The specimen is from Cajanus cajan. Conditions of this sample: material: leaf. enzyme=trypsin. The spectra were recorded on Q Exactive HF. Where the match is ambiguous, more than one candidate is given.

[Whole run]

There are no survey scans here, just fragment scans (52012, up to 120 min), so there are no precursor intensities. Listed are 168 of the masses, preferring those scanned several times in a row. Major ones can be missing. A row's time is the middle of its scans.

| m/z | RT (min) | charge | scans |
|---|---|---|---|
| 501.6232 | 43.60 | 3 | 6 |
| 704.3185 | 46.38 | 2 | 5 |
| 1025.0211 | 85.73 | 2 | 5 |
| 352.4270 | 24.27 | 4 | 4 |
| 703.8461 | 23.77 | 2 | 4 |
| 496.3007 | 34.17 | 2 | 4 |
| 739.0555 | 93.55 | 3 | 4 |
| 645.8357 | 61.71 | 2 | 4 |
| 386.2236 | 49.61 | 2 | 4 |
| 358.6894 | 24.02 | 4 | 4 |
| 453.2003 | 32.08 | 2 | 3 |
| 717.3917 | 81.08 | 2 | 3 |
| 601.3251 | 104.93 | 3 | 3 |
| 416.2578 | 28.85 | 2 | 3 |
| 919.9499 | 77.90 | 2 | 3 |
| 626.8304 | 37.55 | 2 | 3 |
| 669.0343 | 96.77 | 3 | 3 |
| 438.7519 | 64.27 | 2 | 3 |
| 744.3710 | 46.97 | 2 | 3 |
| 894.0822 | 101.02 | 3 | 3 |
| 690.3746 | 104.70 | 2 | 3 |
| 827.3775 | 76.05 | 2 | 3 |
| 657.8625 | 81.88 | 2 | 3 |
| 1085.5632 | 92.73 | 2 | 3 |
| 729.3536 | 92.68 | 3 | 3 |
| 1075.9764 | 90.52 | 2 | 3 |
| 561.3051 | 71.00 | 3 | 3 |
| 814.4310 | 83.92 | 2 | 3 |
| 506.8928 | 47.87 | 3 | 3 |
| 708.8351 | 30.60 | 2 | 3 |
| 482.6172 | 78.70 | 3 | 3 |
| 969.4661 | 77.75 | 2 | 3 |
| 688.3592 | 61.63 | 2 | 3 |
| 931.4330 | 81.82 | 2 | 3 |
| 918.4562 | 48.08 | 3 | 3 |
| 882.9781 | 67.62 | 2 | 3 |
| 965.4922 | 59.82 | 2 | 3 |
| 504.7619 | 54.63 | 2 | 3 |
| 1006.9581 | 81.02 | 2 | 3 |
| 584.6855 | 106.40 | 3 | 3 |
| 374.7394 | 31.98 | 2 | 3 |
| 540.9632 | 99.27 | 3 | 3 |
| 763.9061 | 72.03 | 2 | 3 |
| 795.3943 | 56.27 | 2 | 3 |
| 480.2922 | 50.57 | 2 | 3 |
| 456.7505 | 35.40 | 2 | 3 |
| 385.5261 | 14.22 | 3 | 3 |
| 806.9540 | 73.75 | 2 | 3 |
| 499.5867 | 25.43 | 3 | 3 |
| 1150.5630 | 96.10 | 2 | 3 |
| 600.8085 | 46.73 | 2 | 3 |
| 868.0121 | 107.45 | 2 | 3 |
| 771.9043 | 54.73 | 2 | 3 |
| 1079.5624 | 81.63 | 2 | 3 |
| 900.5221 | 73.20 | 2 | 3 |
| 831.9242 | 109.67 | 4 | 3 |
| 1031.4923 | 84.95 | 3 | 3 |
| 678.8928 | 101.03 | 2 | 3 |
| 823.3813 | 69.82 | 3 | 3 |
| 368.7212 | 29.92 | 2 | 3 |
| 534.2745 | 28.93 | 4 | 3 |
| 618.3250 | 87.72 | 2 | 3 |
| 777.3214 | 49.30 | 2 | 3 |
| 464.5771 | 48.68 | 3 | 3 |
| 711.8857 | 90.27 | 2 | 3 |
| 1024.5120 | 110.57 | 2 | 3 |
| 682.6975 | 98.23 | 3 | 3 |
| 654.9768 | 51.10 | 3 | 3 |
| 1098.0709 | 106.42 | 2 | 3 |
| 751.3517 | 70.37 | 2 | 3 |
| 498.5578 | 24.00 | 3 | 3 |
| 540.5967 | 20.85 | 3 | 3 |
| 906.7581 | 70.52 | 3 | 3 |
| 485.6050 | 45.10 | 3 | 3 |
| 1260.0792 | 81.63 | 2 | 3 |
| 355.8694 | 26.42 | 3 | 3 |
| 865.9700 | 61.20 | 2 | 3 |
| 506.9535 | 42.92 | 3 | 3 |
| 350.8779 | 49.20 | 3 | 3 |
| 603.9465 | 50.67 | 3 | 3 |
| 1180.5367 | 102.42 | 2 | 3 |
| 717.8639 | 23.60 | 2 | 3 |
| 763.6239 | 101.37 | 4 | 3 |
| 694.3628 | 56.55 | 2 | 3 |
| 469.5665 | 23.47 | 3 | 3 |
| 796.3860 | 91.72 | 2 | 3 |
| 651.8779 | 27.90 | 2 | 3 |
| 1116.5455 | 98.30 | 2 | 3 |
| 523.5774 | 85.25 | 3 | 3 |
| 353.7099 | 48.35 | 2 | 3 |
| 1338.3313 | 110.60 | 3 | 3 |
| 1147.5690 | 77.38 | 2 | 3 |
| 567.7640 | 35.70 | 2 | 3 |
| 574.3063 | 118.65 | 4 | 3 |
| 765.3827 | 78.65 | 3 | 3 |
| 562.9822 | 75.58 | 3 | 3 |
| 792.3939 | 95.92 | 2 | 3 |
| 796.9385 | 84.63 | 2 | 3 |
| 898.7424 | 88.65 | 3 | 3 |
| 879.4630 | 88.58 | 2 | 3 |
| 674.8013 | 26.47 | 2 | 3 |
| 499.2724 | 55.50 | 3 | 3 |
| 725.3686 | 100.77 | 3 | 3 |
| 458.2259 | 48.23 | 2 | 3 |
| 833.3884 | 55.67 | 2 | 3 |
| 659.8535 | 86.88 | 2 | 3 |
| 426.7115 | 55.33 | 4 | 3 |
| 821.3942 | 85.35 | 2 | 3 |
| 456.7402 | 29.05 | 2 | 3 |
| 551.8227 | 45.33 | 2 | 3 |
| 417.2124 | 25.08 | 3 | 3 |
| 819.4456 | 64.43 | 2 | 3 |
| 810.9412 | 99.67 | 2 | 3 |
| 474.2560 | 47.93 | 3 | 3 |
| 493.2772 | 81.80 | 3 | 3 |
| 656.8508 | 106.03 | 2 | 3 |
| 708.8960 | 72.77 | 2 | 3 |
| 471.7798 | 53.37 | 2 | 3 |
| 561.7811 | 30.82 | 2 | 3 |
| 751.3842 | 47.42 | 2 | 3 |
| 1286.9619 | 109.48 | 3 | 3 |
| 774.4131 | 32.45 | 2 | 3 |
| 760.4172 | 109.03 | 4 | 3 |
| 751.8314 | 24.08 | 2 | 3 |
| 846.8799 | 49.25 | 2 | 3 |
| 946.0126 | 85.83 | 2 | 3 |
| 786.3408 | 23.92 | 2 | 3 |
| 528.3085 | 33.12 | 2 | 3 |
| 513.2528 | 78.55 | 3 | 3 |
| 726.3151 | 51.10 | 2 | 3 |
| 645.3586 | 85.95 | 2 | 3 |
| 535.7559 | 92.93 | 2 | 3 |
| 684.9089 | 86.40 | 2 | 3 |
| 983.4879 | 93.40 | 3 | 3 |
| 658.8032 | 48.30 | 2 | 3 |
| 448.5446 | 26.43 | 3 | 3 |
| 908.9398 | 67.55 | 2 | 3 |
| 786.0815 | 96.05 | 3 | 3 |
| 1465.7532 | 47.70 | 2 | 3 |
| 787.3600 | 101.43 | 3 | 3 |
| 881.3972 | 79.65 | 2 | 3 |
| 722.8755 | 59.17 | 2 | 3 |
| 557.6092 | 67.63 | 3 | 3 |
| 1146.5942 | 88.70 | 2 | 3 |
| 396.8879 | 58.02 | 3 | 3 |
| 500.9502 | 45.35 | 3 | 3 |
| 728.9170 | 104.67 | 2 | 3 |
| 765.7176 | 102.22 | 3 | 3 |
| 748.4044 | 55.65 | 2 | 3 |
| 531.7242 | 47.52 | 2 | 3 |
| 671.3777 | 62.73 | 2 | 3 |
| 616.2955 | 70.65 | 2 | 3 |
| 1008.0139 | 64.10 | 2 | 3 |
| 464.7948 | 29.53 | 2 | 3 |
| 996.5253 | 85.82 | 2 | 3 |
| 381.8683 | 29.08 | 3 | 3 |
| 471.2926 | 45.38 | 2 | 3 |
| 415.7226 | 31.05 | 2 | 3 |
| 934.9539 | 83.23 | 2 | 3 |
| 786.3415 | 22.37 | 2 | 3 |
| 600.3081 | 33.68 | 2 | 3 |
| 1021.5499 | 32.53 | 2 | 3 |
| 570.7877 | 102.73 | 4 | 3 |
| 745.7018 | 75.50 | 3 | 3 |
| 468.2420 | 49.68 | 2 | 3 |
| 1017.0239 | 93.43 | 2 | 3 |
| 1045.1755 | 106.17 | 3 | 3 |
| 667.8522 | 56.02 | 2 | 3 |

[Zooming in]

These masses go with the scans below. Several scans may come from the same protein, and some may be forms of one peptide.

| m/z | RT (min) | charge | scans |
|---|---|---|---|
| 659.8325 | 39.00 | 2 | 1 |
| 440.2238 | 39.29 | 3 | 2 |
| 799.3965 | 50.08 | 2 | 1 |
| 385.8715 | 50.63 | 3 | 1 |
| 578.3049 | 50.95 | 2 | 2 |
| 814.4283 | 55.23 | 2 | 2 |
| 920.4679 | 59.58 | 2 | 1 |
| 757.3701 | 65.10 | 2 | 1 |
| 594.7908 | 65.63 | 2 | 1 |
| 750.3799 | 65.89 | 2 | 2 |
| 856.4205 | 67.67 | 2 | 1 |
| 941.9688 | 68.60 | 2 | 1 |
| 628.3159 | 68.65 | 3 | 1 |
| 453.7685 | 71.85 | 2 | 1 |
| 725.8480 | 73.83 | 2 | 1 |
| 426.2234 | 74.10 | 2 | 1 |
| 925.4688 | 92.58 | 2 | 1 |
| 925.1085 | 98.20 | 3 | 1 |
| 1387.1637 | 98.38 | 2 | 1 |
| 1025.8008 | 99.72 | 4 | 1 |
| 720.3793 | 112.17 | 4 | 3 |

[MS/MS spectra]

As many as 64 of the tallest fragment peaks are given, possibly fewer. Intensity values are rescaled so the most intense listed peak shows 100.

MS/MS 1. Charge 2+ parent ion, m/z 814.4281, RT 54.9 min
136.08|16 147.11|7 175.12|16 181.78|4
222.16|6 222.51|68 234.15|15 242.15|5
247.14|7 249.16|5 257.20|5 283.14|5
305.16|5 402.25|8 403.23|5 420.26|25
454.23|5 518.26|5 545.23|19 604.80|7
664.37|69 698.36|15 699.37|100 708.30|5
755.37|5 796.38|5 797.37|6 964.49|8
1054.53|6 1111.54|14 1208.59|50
Peaks accounted for: 664.37 is y6, 1208.59 is y12, 420.26 is b3, 545.23 is int. PGGAFD, 136.08 is Imm-Y, 234.15 is y2, 1111.54 is y11, 964.49 is b9, 402.25 is b3-H2O, 147.11 is y1, 604.80 is y12++, 403.23 is b3-NH3, 283.14 is int. PGGA, 518.26 is int. PLGYS, 257.20 is b2, 454.23 is y4
Match: KKYPGGAFDPLGYSK
Probability: 0.99
From: Chlorophyll a-b binding protein, chloroplastic (KK1_011501, A0A151TDY2)

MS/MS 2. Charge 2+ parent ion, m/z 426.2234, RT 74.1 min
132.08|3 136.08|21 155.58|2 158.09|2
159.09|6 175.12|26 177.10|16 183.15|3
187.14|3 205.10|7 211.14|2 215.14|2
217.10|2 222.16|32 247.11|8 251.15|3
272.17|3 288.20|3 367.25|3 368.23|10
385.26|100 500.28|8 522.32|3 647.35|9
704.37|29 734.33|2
Peaks accounted for: 385.26 is y3, 704.37 is y6, 175.12 is y1, 177.10 is a2, 368.23 is y3-NH3, 647.35 is y5, 500.28 is y4, 205.10 is b2, 367.25 is y3-H2O, 183.15 is int. PL-CO, 288.20 is y2, 211.14 is int. PL, 158.09 is y1-NH3
Match: FGFDPLR
Probability: 0.99
From: Chlorophyll a-b binding protein, chloroplastic (KK1_011501, A0A151TDY2)

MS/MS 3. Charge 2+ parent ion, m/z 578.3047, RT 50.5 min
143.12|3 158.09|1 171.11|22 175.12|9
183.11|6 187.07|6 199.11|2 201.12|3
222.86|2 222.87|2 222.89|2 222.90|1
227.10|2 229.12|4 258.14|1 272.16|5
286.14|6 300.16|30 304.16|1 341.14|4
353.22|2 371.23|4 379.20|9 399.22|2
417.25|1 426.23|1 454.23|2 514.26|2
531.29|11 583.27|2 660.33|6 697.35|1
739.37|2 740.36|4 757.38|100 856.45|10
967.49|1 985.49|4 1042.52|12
Peaks accounted for: 757.38 is y6, 300.16 is b3, 171.11 is b2, 1042.52 is y9, 531.29 is y4, 856.45 is y7, 379.20 is y6++, 175.12 is y1, 660.33 is y5, 187.07 is int. GE, 286.14 is int. GEV, 272.16 is a3, 740.36 is y6-NH3, 341.14 is int. PEN, 371.23 is a4, 985.49 is y8, 229.12 is int. EV, 143.12 is a2, 201.12 is int. EV-CO, 227.10 is int. PE, 514.26 is y4-NH3, 199.11 is int. PE-CO, 399.22 is b4, 583.27 is int. PENLE, 454.23 is int. PENL, 967.49 is y8-H2O, 417.25 is y3, 304.16 is y2, 158.09 is y1-NH3
Match: LGEVPENLER
Probability: 0.99
From: Chlorophyll a-b binding protein, chloroplastic (KK1_011501, A0A151TDY2)

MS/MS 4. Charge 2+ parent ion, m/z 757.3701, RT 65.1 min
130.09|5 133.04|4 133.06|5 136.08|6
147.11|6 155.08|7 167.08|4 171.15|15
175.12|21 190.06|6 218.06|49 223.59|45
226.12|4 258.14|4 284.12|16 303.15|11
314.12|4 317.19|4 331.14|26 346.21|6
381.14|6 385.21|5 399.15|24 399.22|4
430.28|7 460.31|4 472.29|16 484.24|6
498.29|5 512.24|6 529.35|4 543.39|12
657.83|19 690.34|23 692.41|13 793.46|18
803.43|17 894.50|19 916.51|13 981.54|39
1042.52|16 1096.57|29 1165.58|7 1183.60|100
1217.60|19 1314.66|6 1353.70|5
Peaks accounted for: 1183.60 is y11, 218.06 is b2, 981.54 is y9, 1096.57 is y10, 331.14 is b3, 175.12 is y1, 894.50 is y8, 793.46 is y7, 692.41 is y6, 303.15 is a3, 1165.58 is y11-H2O, 430.28 is y4, 136.08 is Imm-Y, 190.06 is a2, 1353.70 is y13, 529.35 is y5, 317.19 is y3, 258.14 is int. GIS, 133.04 is a1
Match: C[+57.0215]GISDSTTYVLAAR
Probability: 0.99
From: TP53RK-binding protein (KK1_027804, A0A151S6M7)

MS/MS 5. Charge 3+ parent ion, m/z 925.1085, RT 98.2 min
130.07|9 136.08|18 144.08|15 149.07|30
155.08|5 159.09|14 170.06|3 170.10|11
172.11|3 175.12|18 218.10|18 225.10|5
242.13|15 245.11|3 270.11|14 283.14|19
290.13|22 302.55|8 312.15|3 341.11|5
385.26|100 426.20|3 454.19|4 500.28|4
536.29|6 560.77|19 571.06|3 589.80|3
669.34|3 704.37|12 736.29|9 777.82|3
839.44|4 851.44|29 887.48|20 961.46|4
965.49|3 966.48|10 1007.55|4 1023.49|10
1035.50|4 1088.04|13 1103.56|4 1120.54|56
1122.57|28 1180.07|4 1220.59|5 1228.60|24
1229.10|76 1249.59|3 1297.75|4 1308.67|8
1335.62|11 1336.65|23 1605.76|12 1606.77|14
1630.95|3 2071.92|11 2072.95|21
Relative to scan 2, the neutral mass is about 1921.87 Da heavier. Shared peaks include scan 2's y1, y3, y4 and y6.
Peaks accounted for: 385.26 is y3, 1120.54 is y10, 851.44 is y7, 1228.60 is y23++, 290.13 is a2, 560.77 is y10++, 283.14 is int. PGQ, 175.12 is y1, 136.08 is Imm-Y, 242.13 is y4-NH3++, 270.11 is int. PGD, 159.09 is Imm-W, 704.37 is y6, 1335.62 is y13, 1023.49 is y9, 966.48 is y8, 536.29 is int. PGQPR, 155.08 is int. PG, 454.19 is b4-H2O, 500.28 is y4, 1180.07 is y22++
Match: WMPGQPRPPYLDGSAPGDFGFDPLR
Probability: 0.90
From: Chlorophyll a-b binding protein, chloroplastic (KK1_011501, A0A151TDY2)

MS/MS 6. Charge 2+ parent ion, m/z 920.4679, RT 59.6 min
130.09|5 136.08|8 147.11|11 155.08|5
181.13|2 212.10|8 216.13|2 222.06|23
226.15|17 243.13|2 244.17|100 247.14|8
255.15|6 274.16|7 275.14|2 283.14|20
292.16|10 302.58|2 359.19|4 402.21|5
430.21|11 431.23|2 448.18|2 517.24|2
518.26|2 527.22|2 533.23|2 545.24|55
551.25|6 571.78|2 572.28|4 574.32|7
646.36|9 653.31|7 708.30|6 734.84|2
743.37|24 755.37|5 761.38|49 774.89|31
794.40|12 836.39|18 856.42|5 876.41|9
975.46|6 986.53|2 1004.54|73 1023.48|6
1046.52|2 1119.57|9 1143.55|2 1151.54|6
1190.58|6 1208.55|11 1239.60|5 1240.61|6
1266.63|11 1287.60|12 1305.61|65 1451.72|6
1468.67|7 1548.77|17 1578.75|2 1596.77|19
Peaks accounted for: 244.17 is y2, 1004.54 is y9, 545.24 is int. PGGAFD, 774.89 is y15++, 283.14 is int. PGGA, 1596.77 is b15, 836.39 is b8, 1548.77 is y15, 226.15 is y2-H2O, 794.40 is y7, 430.21 is int. PGGAF, 147.11 is y1, 1266.63 is b12, 292.16 is b2, 1119.57 is y10, 646.36 is int. PLGYSK, 136.08 is Imm-Y, 212.10 is int. PGG, 574.32 is y5, 274.16 is b2-H2O, 1451.72 is y14, 856.42 is y16++, 130.09 is y1-NH3, 155.08 is int. PG, 359.19 is y3, 1046.52 is b10, 431.23 is int. PLGY, 1578.75 is b15-H2O, 986.53 is y9-H2O, 275.14 is b2-NH3, 518.26 is int. PLGYS, 216.13 is int. SK
Match: KYPGGAFDPLGYSKDPK
Probability: 0.99
From: Chlorophyll a-b binding protein, chloroplastic (KK1_011501, A0A151TDY2)

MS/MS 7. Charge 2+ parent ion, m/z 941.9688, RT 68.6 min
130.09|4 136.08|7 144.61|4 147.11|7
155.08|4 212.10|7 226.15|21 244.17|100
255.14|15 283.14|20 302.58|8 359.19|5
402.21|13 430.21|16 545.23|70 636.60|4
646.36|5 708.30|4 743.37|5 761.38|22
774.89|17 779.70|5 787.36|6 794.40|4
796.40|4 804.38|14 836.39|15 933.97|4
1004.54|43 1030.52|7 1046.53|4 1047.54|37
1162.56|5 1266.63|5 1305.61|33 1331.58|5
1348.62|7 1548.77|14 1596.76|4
Relative to scan 6, this peptide measures about 43.00 Da heavier. The peaks in common include scan 6's y1, y2, y3, y7, y9, y15 and y15++.
Peaks accounted for: 244.17 is y2, 545.23 is int. PGGAFD, 1004.54 is y9, 226.15 is y2-H2O, 283.14 is int. PGGA, 774.89 is y15++, 430.21 is int. PGGAF, 1548.77 is y15, 136.08 is Imm-Y, 147.11 is y1, 212.10 is int. PGG, 1266.63 is y11, 646.36 is int. PLGYSK, 359.19 is y3, 130.09 is y1-NH3, 794.40 is y7
Match: K[+43.0058]YPGGAFDPLGYSKDPK
Probability: 0.70
Not ruled out: KYPGGAFDPLGYSK[+43.0058]DPK [0.15]
The peaks do not settle the modification site.
From: Chlorophyll a-b binding protein, chloroplastic (KK1_011501, A0A151TDY2)

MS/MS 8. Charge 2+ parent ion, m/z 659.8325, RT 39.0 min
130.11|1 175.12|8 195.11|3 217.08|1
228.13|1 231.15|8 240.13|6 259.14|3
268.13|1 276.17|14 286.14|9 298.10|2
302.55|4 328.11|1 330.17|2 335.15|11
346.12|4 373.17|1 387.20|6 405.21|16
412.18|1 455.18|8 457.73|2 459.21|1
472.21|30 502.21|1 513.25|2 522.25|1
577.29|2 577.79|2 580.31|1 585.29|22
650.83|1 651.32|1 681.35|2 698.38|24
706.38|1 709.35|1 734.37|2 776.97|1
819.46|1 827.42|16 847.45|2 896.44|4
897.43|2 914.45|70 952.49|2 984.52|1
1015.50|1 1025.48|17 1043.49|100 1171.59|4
Peaks accounted for: 1043.49 is y8, 914.45 is y7, 472.21 is y3, 698.38 is y5, 585.29 is y4, 1025.48 is y8-H2O, 405.21 is b3, 827.42 is y6, 276.17 is b2, 335.15 is y2, 455.18 is y3-NH3, 175.12 is y1, 387.20 is b3-H2O, 896.44 is y7-H2O, 346.12 is int. ESE, 1171.59 is y9, 259.14 is b2-NH3, 330.17 is int. SEL, 734.37 is b6, 577.79 is y9-NH3++, 457.73 is y7++, 681.35 is y5-NH3, 897.43 is y7-NH3, 513.25 is y8-H2O++, 577.29 is y9-H2O++, 847.45 is b7, 298.10 is int. HC[+57.0215], 217.08 is int. ES, 522.25 is y8++, 328.11 is int. ESE-H2O, 459.21 is int. ESEL, 984.52 is b8, 651.32 is p-NH3++, 650.83 is p-H2O++, 819.46 is a7, 706.38 is a6
Match: FKESELIHC[+57.0215]R
Probability: 0.99
From: Chlorophyll a-b binding protein, chloroplastic (KK1_011501, A0A151TDY2)

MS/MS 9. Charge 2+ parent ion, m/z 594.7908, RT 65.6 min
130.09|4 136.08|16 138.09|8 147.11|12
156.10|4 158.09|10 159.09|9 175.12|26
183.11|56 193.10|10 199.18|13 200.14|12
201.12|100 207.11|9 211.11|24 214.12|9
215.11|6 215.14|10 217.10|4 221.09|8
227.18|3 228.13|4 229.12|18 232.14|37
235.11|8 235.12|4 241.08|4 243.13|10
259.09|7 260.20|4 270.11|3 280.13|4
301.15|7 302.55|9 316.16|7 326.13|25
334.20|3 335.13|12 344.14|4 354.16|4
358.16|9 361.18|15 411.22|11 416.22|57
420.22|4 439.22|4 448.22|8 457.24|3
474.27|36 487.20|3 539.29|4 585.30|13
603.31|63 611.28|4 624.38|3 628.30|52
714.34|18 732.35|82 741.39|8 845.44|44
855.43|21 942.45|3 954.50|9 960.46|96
Peaks accounted for: 201.12 is a2, 960.46 is y8, 732.35 is y6, 603.31 is y5, 845.44 is y7, 232.14 is y2, 474.27 is y4, 175.12 is y1, 326.13 is b3-H2O, 211.11 is b2-H2O, 714.34 is y6-H2O, 229.12 is b2, 361.18 is y3, 585.30 is y5-H2O, 215.14 is int. LE-CO, 158.09 is y1-NH3, 243.13 is int. LE, 358.16 is int. DLE, 259.09 is int. EE, 215.11 is y2-NH3, 439.22 is b4-H2O, 241.08 is int. EE-H2O, 344.14 is b3, 457.24 is y4-NH3, 942.45 is y8-H2O, 487.20 is int. DLEE
Match: EVDLEELEGR
Probability: 0.99
From: TP53RK-binding protein (KK1_027804, A0A151S6M7)
Looks chimeric with: FSVNLPDGPSR [z=2] - 235.11 is b2, 416.22 is y4, 448.22 is b4, 628.30 is y6, 741.39 is y7, 855.43 is y8, 954.50 is y9

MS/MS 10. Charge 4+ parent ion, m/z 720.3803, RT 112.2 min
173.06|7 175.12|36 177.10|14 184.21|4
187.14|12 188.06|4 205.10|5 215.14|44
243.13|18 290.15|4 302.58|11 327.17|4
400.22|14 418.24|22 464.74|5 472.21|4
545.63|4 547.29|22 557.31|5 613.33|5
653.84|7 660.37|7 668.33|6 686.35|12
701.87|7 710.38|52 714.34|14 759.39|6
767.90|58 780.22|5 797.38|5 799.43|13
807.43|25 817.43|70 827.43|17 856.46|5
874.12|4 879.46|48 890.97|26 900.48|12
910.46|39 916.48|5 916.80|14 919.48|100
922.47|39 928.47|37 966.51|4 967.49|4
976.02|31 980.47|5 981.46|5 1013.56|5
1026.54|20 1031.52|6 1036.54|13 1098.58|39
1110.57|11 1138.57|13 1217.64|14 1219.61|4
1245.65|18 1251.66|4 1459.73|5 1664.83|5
Peaks accounted for: none made
Match: no peptide assigned

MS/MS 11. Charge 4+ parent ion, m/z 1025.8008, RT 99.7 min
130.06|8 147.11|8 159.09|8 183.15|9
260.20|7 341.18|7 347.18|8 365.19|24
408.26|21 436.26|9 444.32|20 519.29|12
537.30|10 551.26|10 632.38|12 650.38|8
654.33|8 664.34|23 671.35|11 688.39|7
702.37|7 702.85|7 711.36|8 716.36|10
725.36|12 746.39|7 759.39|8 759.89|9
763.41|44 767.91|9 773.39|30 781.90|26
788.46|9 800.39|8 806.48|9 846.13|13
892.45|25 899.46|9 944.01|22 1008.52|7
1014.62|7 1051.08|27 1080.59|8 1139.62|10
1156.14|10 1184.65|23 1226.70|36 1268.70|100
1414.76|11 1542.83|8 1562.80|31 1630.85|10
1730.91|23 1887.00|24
Peaks accounted for: none made
Match: unassigned

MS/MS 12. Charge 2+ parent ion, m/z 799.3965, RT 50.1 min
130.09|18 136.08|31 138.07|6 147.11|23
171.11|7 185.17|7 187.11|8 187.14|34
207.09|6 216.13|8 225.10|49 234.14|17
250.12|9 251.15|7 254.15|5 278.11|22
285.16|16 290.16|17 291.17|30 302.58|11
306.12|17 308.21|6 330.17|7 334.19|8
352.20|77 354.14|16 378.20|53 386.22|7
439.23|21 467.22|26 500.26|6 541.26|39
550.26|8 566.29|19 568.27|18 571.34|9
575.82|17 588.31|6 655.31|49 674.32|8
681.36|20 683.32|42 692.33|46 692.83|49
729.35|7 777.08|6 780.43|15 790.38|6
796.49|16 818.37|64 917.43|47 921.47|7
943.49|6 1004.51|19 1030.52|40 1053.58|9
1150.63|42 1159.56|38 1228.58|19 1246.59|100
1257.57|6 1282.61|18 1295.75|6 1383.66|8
Peaks accounted for: 1246.59 is y11, 352.20 is b3, 818.37 is y7, 378.20 is y4, 225.10 is int. HS, 655.31 is y6, 692.83 is y12++ iso1, 917.43 is y8, 692.33 is y12++, 683.32 is y12-H2O++, 1030.52 is y9, 541.26 is y5, 1159.56 is y10, 187.14 is a2, 136.08 is Imm-Y, 291.17 is y3, 467.22 is int. LHSE, 147.11 is y1, 278.11 is int. YN, 439.23 is b4, 681.36 is b6, 1228.58 is y11-H2O, 130.09 is y1-NH3, 568.27 is b5, 234.14 is y2, 354.14 is int. HSE, 780.43 is b7, 250.12 is int. YN-CO, 674.32 is b12-NH3++, 550.26 is b5-H2O, 1383.66 is y12, 334.19 is b3-H2O, 216.13 is y2-H2O, 251.15 is int. LH, 330.17 is int. SEL, 943.49 is b8, 207.09 is int. HS-H2O, 790.38 is p-H2O++
Match: TLHSELVYNYSGSK
Probability: 0.99
From: TP53RK-binding protein (KK1_027804, A0A151S6M7)

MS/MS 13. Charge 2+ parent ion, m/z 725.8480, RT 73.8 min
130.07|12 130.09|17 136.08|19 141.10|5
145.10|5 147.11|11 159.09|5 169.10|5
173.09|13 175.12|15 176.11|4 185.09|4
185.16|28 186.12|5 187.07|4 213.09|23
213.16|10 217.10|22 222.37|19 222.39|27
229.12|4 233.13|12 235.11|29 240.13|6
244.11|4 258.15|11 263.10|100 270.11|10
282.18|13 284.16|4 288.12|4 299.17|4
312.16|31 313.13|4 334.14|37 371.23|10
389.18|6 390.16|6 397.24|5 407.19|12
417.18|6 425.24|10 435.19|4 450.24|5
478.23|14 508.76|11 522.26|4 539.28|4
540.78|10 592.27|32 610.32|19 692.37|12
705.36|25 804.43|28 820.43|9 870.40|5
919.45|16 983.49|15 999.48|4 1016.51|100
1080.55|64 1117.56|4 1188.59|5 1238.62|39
Peaks accounted for: 1016.51 is y9, 263.10 is b2, 334.14 is b3, 592.27 is y5, 312.16 is int. PDV, 235.11 is a2, 804.43 is y7, 185.16 is int. VI-CO, 705.36 is y6, 213.09 is int. PD, 610.32 is int. PDVINA, 130.09 is y1-NH3, 919.45 is y8, 478.23 is y4, 173.09 is int. AT, 407.19 is y3, 147.11 is y1, 508.76 is y9++, 258.15 is y2-H2O, 213.16 is int. VI, 425.24 is int. PDVI, 270.11 is int. DAT-H2O, 389.18 is y3-H2O, 417.18 is b4-H2O, 1188.59 is y11, 145.10 is int. AT-CO, 1117.56 is y10, 288.12 is int. DAT, 999.48 is y9-NH3, 435.19 is b4, 185.09 is int. PD-CO, 539.28 is int. PDVIN, 187.07 is int. DA, 299.17 is int. INA
Match: FDATPDVINAMEK
Probability: 0.99
From: TP53RK-binding protein (KK1_027804, A0A151S6M7)

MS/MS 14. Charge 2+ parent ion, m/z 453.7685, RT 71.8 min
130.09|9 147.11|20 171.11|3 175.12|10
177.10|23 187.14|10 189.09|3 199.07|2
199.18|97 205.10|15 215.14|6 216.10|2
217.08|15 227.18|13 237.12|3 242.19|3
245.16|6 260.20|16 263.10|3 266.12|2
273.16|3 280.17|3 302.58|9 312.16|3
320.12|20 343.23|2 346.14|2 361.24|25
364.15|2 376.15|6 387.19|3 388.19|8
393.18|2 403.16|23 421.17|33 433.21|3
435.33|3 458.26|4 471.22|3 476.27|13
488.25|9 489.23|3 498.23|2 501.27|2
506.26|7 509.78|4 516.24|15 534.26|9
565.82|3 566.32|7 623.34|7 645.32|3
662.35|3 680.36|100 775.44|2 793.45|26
Peaks accounted for: 680.36 is y6, 199.18 is a2, 421.17 is int. GFES, 793.45 is y7, 177.10 is int. GF-CO, 147.11 is y1, 260.20 is y2, 205.10 is int. GF, 217.08 is int. ES, 227.18 is b2, 476.27 is y4, 130.09 is y1-NH3, 623.34 is y5, 458.26 is y4-H2O, 189.09 is int. ES-CO, 242.19 is y2-H2O, 662.35 is y6-H2O, 171.11 is int. LG, 364.15 is int. FES, 199.07 is int. ES-H2O, 775.44 is y7-H2O, 346.14 is int. FES-H2O
Match: LLGFESLK
Probability: 0.98
From: Transposon Ty3-I Gag-Pol polyprotein (KK1_048225, A0A151QMG5)

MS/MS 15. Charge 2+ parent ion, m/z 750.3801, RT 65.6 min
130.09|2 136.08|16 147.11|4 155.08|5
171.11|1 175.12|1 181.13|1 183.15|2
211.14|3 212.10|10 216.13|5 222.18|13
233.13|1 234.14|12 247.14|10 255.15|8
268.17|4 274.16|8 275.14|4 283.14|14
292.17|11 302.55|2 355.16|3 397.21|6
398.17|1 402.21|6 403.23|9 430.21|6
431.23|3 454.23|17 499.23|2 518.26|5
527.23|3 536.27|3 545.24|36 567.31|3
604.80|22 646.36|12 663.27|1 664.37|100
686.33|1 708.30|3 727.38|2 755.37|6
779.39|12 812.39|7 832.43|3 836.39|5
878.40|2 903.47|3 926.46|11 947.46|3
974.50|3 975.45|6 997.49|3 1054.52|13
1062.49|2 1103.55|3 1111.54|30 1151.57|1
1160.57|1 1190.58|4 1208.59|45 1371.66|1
Against scan 1, the neutral mass is about 128.10 Da lighter. Shared peaks include that scan's y1, y2, y4, y6, y11, y12 and y12++. Moved by the same mass: scan 1's b3 to 292.17 (b2 here), b9 to 836.39 (b8 here).
Peaks accounted for: 664.37 is y6, 1208.59 is y12, 545.24 is int. PGGAFD, 1111.54 is y11, 604.80 is y12++, 454.23 is y4, 136.08 is Imm-Y, 283.14 is int. PGGA, 1054.52 is y10, 779.39 is y7, 234.14 is y2, 646.36 is y6-H2O, 926.46 is y8, 292.17 is b2, 212.10 is int. PGG, 274.16 is b2-H2O, 430.21 is int. PGGAF, 397.21 is y3, 155.08 is int. PG, 216.13 is y2-H2O, 836.39 is b8, 518.26 is int. PLGYS, 275.14 is b2-NH3, 268.17 is int. PLG, 1190.58 is y12-H2O, 147.11 is y1, 431.23 is int. PLGY, 997.49 is y9, 567.31 is y5, 1103.55 is b11, 211.14 is int. PL, 130.09 is y1-NH3, 183.15 is int. PL-CO, 1371.66 is y13, 686.33 is y13++, 171.11 is int. LG
Match: KYPGGAFDPLGYSK
Probability: 0.99
From: Chlorophyll a-b binding protein, chloroplastic (KK1_011501, A0A151TDY2)

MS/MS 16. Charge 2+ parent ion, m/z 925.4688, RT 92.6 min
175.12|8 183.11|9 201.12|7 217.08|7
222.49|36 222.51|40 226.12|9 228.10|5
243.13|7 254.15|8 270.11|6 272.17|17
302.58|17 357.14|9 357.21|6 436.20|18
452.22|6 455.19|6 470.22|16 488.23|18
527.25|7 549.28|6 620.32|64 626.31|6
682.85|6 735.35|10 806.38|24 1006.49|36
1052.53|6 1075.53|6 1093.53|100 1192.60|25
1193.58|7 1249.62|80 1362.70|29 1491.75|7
Peaks accounted for: 1093.53 is y10, 1249.62 is y12, 620.32 is y5, 1006.49 is y9, 1362.70 is y13, 1192.60 is y11, 806.38 is y7, 436.20 is y3, 488.23 is b5, 470.22 is b5-H2O, 735.35 is y6, 183.11 is b2-H2O, 175.12 is y1, 254.15 is b3-H2O, 217.08 is int. SE, 1491.75 is y14, 243.13 is int. EL, 201.12 is b2, 1075.53 is y10-H2O, 357.21 is int. LGVS, 549.28 is y4
Match: ISASELGVSSLADAITC[+57.0215]R
Probability: 0.99
From: TP53RK-binding protein (KK1_027804, A0A151S6M7)

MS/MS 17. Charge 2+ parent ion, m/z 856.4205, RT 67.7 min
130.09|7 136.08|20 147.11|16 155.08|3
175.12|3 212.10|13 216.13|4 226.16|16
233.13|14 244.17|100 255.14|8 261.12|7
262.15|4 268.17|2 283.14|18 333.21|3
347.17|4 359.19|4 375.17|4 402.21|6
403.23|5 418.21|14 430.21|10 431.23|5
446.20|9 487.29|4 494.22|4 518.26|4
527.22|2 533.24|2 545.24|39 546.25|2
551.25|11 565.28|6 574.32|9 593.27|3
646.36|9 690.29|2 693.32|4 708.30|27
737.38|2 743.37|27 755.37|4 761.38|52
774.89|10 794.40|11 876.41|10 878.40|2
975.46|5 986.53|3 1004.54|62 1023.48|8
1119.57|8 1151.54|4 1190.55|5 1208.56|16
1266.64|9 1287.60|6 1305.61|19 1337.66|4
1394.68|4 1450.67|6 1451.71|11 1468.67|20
Against scan 6, the neutral mass is about 128.09 Da lighter. The peaks in common include scan 6's y2, y3, y5, y7, y9, y10, y14 and y15++. Moved by the same mass: that scan's b8 to 708.30 (b7 here), b15 to 1468.67 (b14 here).
Peaks accounted for: 244.17 is y2, 1004.54 is y9, 545.24 is int. PGGAFD, 708.30 is b7, 136.08 is Imm-Y, 1468.67 is b14, 283.14 is int. PGGA, 226.16 is y2-H2O, 147.11 is y1, 418.21 is a5, 233.13 is a2, 212.10 is int. PGG, 1451.71 is y14, 794.40 is y7, 774.89 is y15++, 430.21 is int. PGGAF, 646.36 is int. PLGYSK, 574.32 is y5, 1266.64 is y11, 446.20 is b5, 1119.57 is y10, 130.09 is y1-NH3, 261.12 is b2, 1450.67 is b14-H2O, 565.28 is a6, 975.46 is b10, 431.23 is int. PLGY, 347.17 is a4, 518.26 is int. PLGYS, 375.17 is b4, 1337.66 is y12, 359.19 is y3, 1394.68 is y13, 216.13 is int. SK, 487.29 is y4, 494.22 is int. YSKD, 155.08 is int. PG, 986.53 is y9-H2O, 593.27 is b6, 737.38 is y6, 690.29 is b7-H2O, 268.17 is int. PLG
Match: YPGGAFDPLGYSKDPK
Probability: 0.99
From: Chlorophyll a-b binding protein, chloroplastic (KK1_011501, A0A151TDY2)

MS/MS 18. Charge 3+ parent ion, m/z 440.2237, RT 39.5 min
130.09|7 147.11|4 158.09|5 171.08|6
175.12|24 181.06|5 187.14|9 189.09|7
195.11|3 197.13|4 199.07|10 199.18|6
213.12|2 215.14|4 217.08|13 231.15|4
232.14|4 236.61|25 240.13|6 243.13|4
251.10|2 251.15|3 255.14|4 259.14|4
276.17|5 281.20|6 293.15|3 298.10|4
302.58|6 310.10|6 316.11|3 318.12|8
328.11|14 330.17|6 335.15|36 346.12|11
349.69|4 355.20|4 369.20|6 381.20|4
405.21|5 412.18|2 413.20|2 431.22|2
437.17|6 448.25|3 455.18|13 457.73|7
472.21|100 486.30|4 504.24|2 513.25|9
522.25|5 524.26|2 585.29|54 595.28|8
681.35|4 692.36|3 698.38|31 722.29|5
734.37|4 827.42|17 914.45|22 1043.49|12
Same neutral mass as scan 8, at another charge. The peaks in common include scan 8's y3, y4, y5, y6, y7, y7++, y8 and y8++.
Peaks accounted for: 472.21 is y3, 585.29 is y4, 335.15 is y2, 698.38 is y5, 236.61 is y3++, 175.12 is y1, 914.45 is y7, 827.42 is y6, 328.11 is int. ESE-H2O, 217.08 is int. ES, 455.18 is y3-NH3, 1043.49 is y8, 346.12 is int. ESE, 199.07 is int. ES-H2O, 513.25 is y8-H2O++, 318.12 is y2-NH3, 457.73 is y7++, 189.09 is int. ES-CO, 330.17 is int. SEL, 405.21 is b3, 522.25 is y8++, 276.17 is b2, 158.09 is y1-NH3, 298.10 is int. HC[+57.0215], 349.69 is y5++, 734.37 is b6, 215.14 is int. EL-CO, 259.14 is b2-NH3, 681.35 is y5-NH3, 243.13 is int. EL, 293.15 is y4++, 251.15 is int. IH
Match: FKESELIHC[+57.0215]R
Probability: 0.99
From: Chlorophyll a-b binding protein, chloroplastic (KK1_011501, A0A151TDY2)

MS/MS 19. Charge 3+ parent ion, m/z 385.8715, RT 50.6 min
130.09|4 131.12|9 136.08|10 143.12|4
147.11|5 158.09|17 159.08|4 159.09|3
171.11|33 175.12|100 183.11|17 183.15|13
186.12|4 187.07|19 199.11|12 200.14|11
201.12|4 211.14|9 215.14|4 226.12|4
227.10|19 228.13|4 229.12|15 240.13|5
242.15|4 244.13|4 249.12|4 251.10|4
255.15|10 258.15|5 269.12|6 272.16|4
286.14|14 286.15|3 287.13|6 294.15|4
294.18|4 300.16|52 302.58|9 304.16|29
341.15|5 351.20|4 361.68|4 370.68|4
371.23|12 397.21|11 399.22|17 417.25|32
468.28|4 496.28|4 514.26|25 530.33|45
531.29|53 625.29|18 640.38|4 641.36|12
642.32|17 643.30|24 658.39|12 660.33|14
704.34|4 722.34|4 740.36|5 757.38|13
The same neutral mass as scan 3, in a different charge state and at about the same time. Shared peaks include that scan's b3, b4, y1, y2, y3, y4, y5 and y6.
Peaks accounted for: 175.12 is y1, 531.29 is y4, 300.16 is b3, 171.11 is b2, 417.25 is y3, 304.16 is y2, 514.26 is y4-NH3, 643.30 is y5-NH3, 187.07 is int. GE, 227.10 is int. PE, 158.09 is y1-NH3, 399.22 is b4, 642.32 is y5-H2O, 229.12 is int. EV, 660.33 is y5, 286.14 is int. GEV, 757.38 is y6, 199.11 is int. PE-CO, 371.23 is a4, 200.14 is int. NL-CO, 287.13 is y2-NH3, 341.15 is int. PEN, 740.36 is y6-NH3, 159.08 is int. GE-CO, 272.16 is a3, 201.12 is int. EV-CO, 228.13 is int. NL, 722.34 is b7-NH3, 468.28 is a5, 370.68 is y6-NH3++, 496.28 is b5, 143.12 is a2, 286.15 is y2-H2O
Match: LGEVPENLER
Probability: 0.99
From: Chlorophyll a-b binding protein, chloroplastic (KK1_011501, A0A151TDY2)

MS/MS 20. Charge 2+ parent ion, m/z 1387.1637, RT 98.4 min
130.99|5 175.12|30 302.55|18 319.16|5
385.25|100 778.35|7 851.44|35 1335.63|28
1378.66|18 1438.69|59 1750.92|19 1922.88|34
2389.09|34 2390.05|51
The same neutral mass as scan 5, at another charge and at about the same time. The peaks in common include scan 5's y1, y3, y7 and y13.
Peaks accounted for: 385.25 is y3, 1438.69 is b12, 851.44 is y7, 1922.88 is b18, 175.12 is y1, 1335.63 is y13, 1378.66 is p-NH3++
Match: WMPGQPRPPYLDGSAPGDFGFDPLR
Probability: 0.60
From: Chlorophyll a-b binding protein, chloroplastic (KK1_011501, A0A151TDY2), if the peptide is right

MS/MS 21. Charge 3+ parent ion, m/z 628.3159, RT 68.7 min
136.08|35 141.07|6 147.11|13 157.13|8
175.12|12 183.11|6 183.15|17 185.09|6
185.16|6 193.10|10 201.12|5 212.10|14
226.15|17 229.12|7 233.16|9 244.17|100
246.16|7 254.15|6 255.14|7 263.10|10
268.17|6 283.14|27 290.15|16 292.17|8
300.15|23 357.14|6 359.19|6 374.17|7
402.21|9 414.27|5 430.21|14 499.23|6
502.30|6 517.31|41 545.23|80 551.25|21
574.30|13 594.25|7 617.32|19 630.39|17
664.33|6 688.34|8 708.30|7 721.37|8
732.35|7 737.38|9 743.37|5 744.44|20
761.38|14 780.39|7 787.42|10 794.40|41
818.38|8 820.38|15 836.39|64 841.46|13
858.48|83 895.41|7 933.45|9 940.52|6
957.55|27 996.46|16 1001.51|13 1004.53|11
Against scan 6, this peptide measures about 43.00 Da heavier. Recurring here: scan 6's b2, b8, y1, y2 and y3. Moved by the same mass: that scan's y5 to 617.32.
Peaks accounted for: 244.17 is y2, 545.23 is int. PGGAFD, 836.39 is b8, 136.08 is Imm-Y, 283.14 is int. PGGA, 617.32 is y5, 226.15 is y2-H2O, 212.10 is int. PGG, 430.21 is int. PGGAF, 147.11 is y1, 933.45 is b9, 818.38 is b8-H2O, 721.37 is b7, 292.17 is b2, 780.39 is y6, 374.17 is int. SK[+43.0058]D, 359.19 is y3, 268.17 is int. PLG
Match: KYPGGAFDPLGYSK[+43.0058]DPK
Probability: 0.90
From: Chlorophyll a-b binding protein, chloroplastic (KK1_011501, A0A151TDY2)

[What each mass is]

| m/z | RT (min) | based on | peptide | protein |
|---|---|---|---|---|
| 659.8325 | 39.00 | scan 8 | FKESELIHC[+57.0215]R | Chlorophyll a-b binding protein, chloroplastic (A0A151TDY2) |
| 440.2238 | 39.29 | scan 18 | FKESELIHC[+57.0215]R | Chlorophyll a-b binding protein, chloroplastic (A0A151TDY2) |
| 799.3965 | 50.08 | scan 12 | TLHSELVYNYSGSK | TP53RK-binding protein (A0A151S6M7) |
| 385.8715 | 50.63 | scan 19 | LGEVPENLER | Chlorophyll a-b binding protein, chloroplastic (A0A151TDY2) |
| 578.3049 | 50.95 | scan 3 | LGEVPENLER | Chlorophyll a-b binding protein, chloroplastic (A0A151TDY2) |
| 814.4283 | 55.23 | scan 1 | KKYPGGAFDPLGYSK | Chlorophyll a-b binding protein, chloroplastic (A0A151TDY2) |
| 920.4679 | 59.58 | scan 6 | KYPGGAFDPLGYSKDPK | Chlorophyll a-b binding protein, chloroplastic (A0A151TDY2) |
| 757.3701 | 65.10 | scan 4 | C[+57.0215]GISDSTTYVLAAR | TP53RK-binding protein (A0A151S6M7) |
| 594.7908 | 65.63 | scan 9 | EVDLEELEGR | TP53RK-binding protein (A0A151S6M7) |
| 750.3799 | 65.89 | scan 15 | KYPGGAFDPLGYSK | Chlorophyll a-b binding protein, chloroplastic (A0A151TDY2) |
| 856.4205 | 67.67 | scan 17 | YPGGAFDPLGYSKDPK | Chlorophyll a-b binding protein, chloroplastic (A0A151TDY2) |
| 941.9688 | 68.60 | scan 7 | K[+43.0058]YPGGAFDPLGYSKDPK (site uncertain) | Chlorophyll a-b binding protein, chloroplastic (A0A151TDY2) |
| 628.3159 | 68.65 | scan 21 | KYPGGAFDPLGYSK[+43.0058]DPK | Chlorophyll a-b binding protein, chloroplastic (A0A151TDY2) |
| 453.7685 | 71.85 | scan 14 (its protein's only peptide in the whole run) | LLGFESLK | Transposon Ty3-I Gag-Pol polyprotein (A0A151QMG5) (rests on one peptide) |
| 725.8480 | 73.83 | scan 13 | FDATPDVINAMEK | TP53RK-binding protein (A0A151S6M7) |
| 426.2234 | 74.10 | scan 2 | FGFDPLR | Chlorophyll a-b binding protein, chloroplastic (A0A151TDY2) |
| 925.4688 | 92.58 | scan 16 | ISASELGVSSLADAITC[+57.0215]R | TP53RK-binding protein (A0A151S6M7) |
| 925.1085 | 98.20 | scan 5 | WMPGQPRPPYLDGSAPGDFGFDPLR | Chlorophyll a-b binding protein, chloroplastic (A0A151TDY2) |
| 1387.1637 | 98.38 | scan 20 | WMPGQPRPPYLDGSAPGDFGFDPLR (uncertain) | Chlorophyll a-b binding protein, chloroplastic (A0A151TDY2), if the peptide is right |
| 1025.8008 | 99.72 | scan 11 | unknown | - |
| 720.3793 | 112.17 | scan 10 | unknown | - |

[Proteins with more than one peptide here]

- Scans 1, 2, 3, 5, 6, 7, 8, 15, 17, 18, 19 and 21: 8 peptides of Chlorophyll a-b binding protein, chloroplastic (KK1_011501, A0A151TDY2). These scans cover residues 48-92 and 165-182 of its 244 residues. Scan 20 may belong here too.
- Scans 4, 9, 12, 13 and 16: 5 peptides of TP53RK-binding protein (KK1_027804, A0A151S6M7). These scans cover residues 72-85, 94-120, 126-135 and 147-164 of its 171 residues.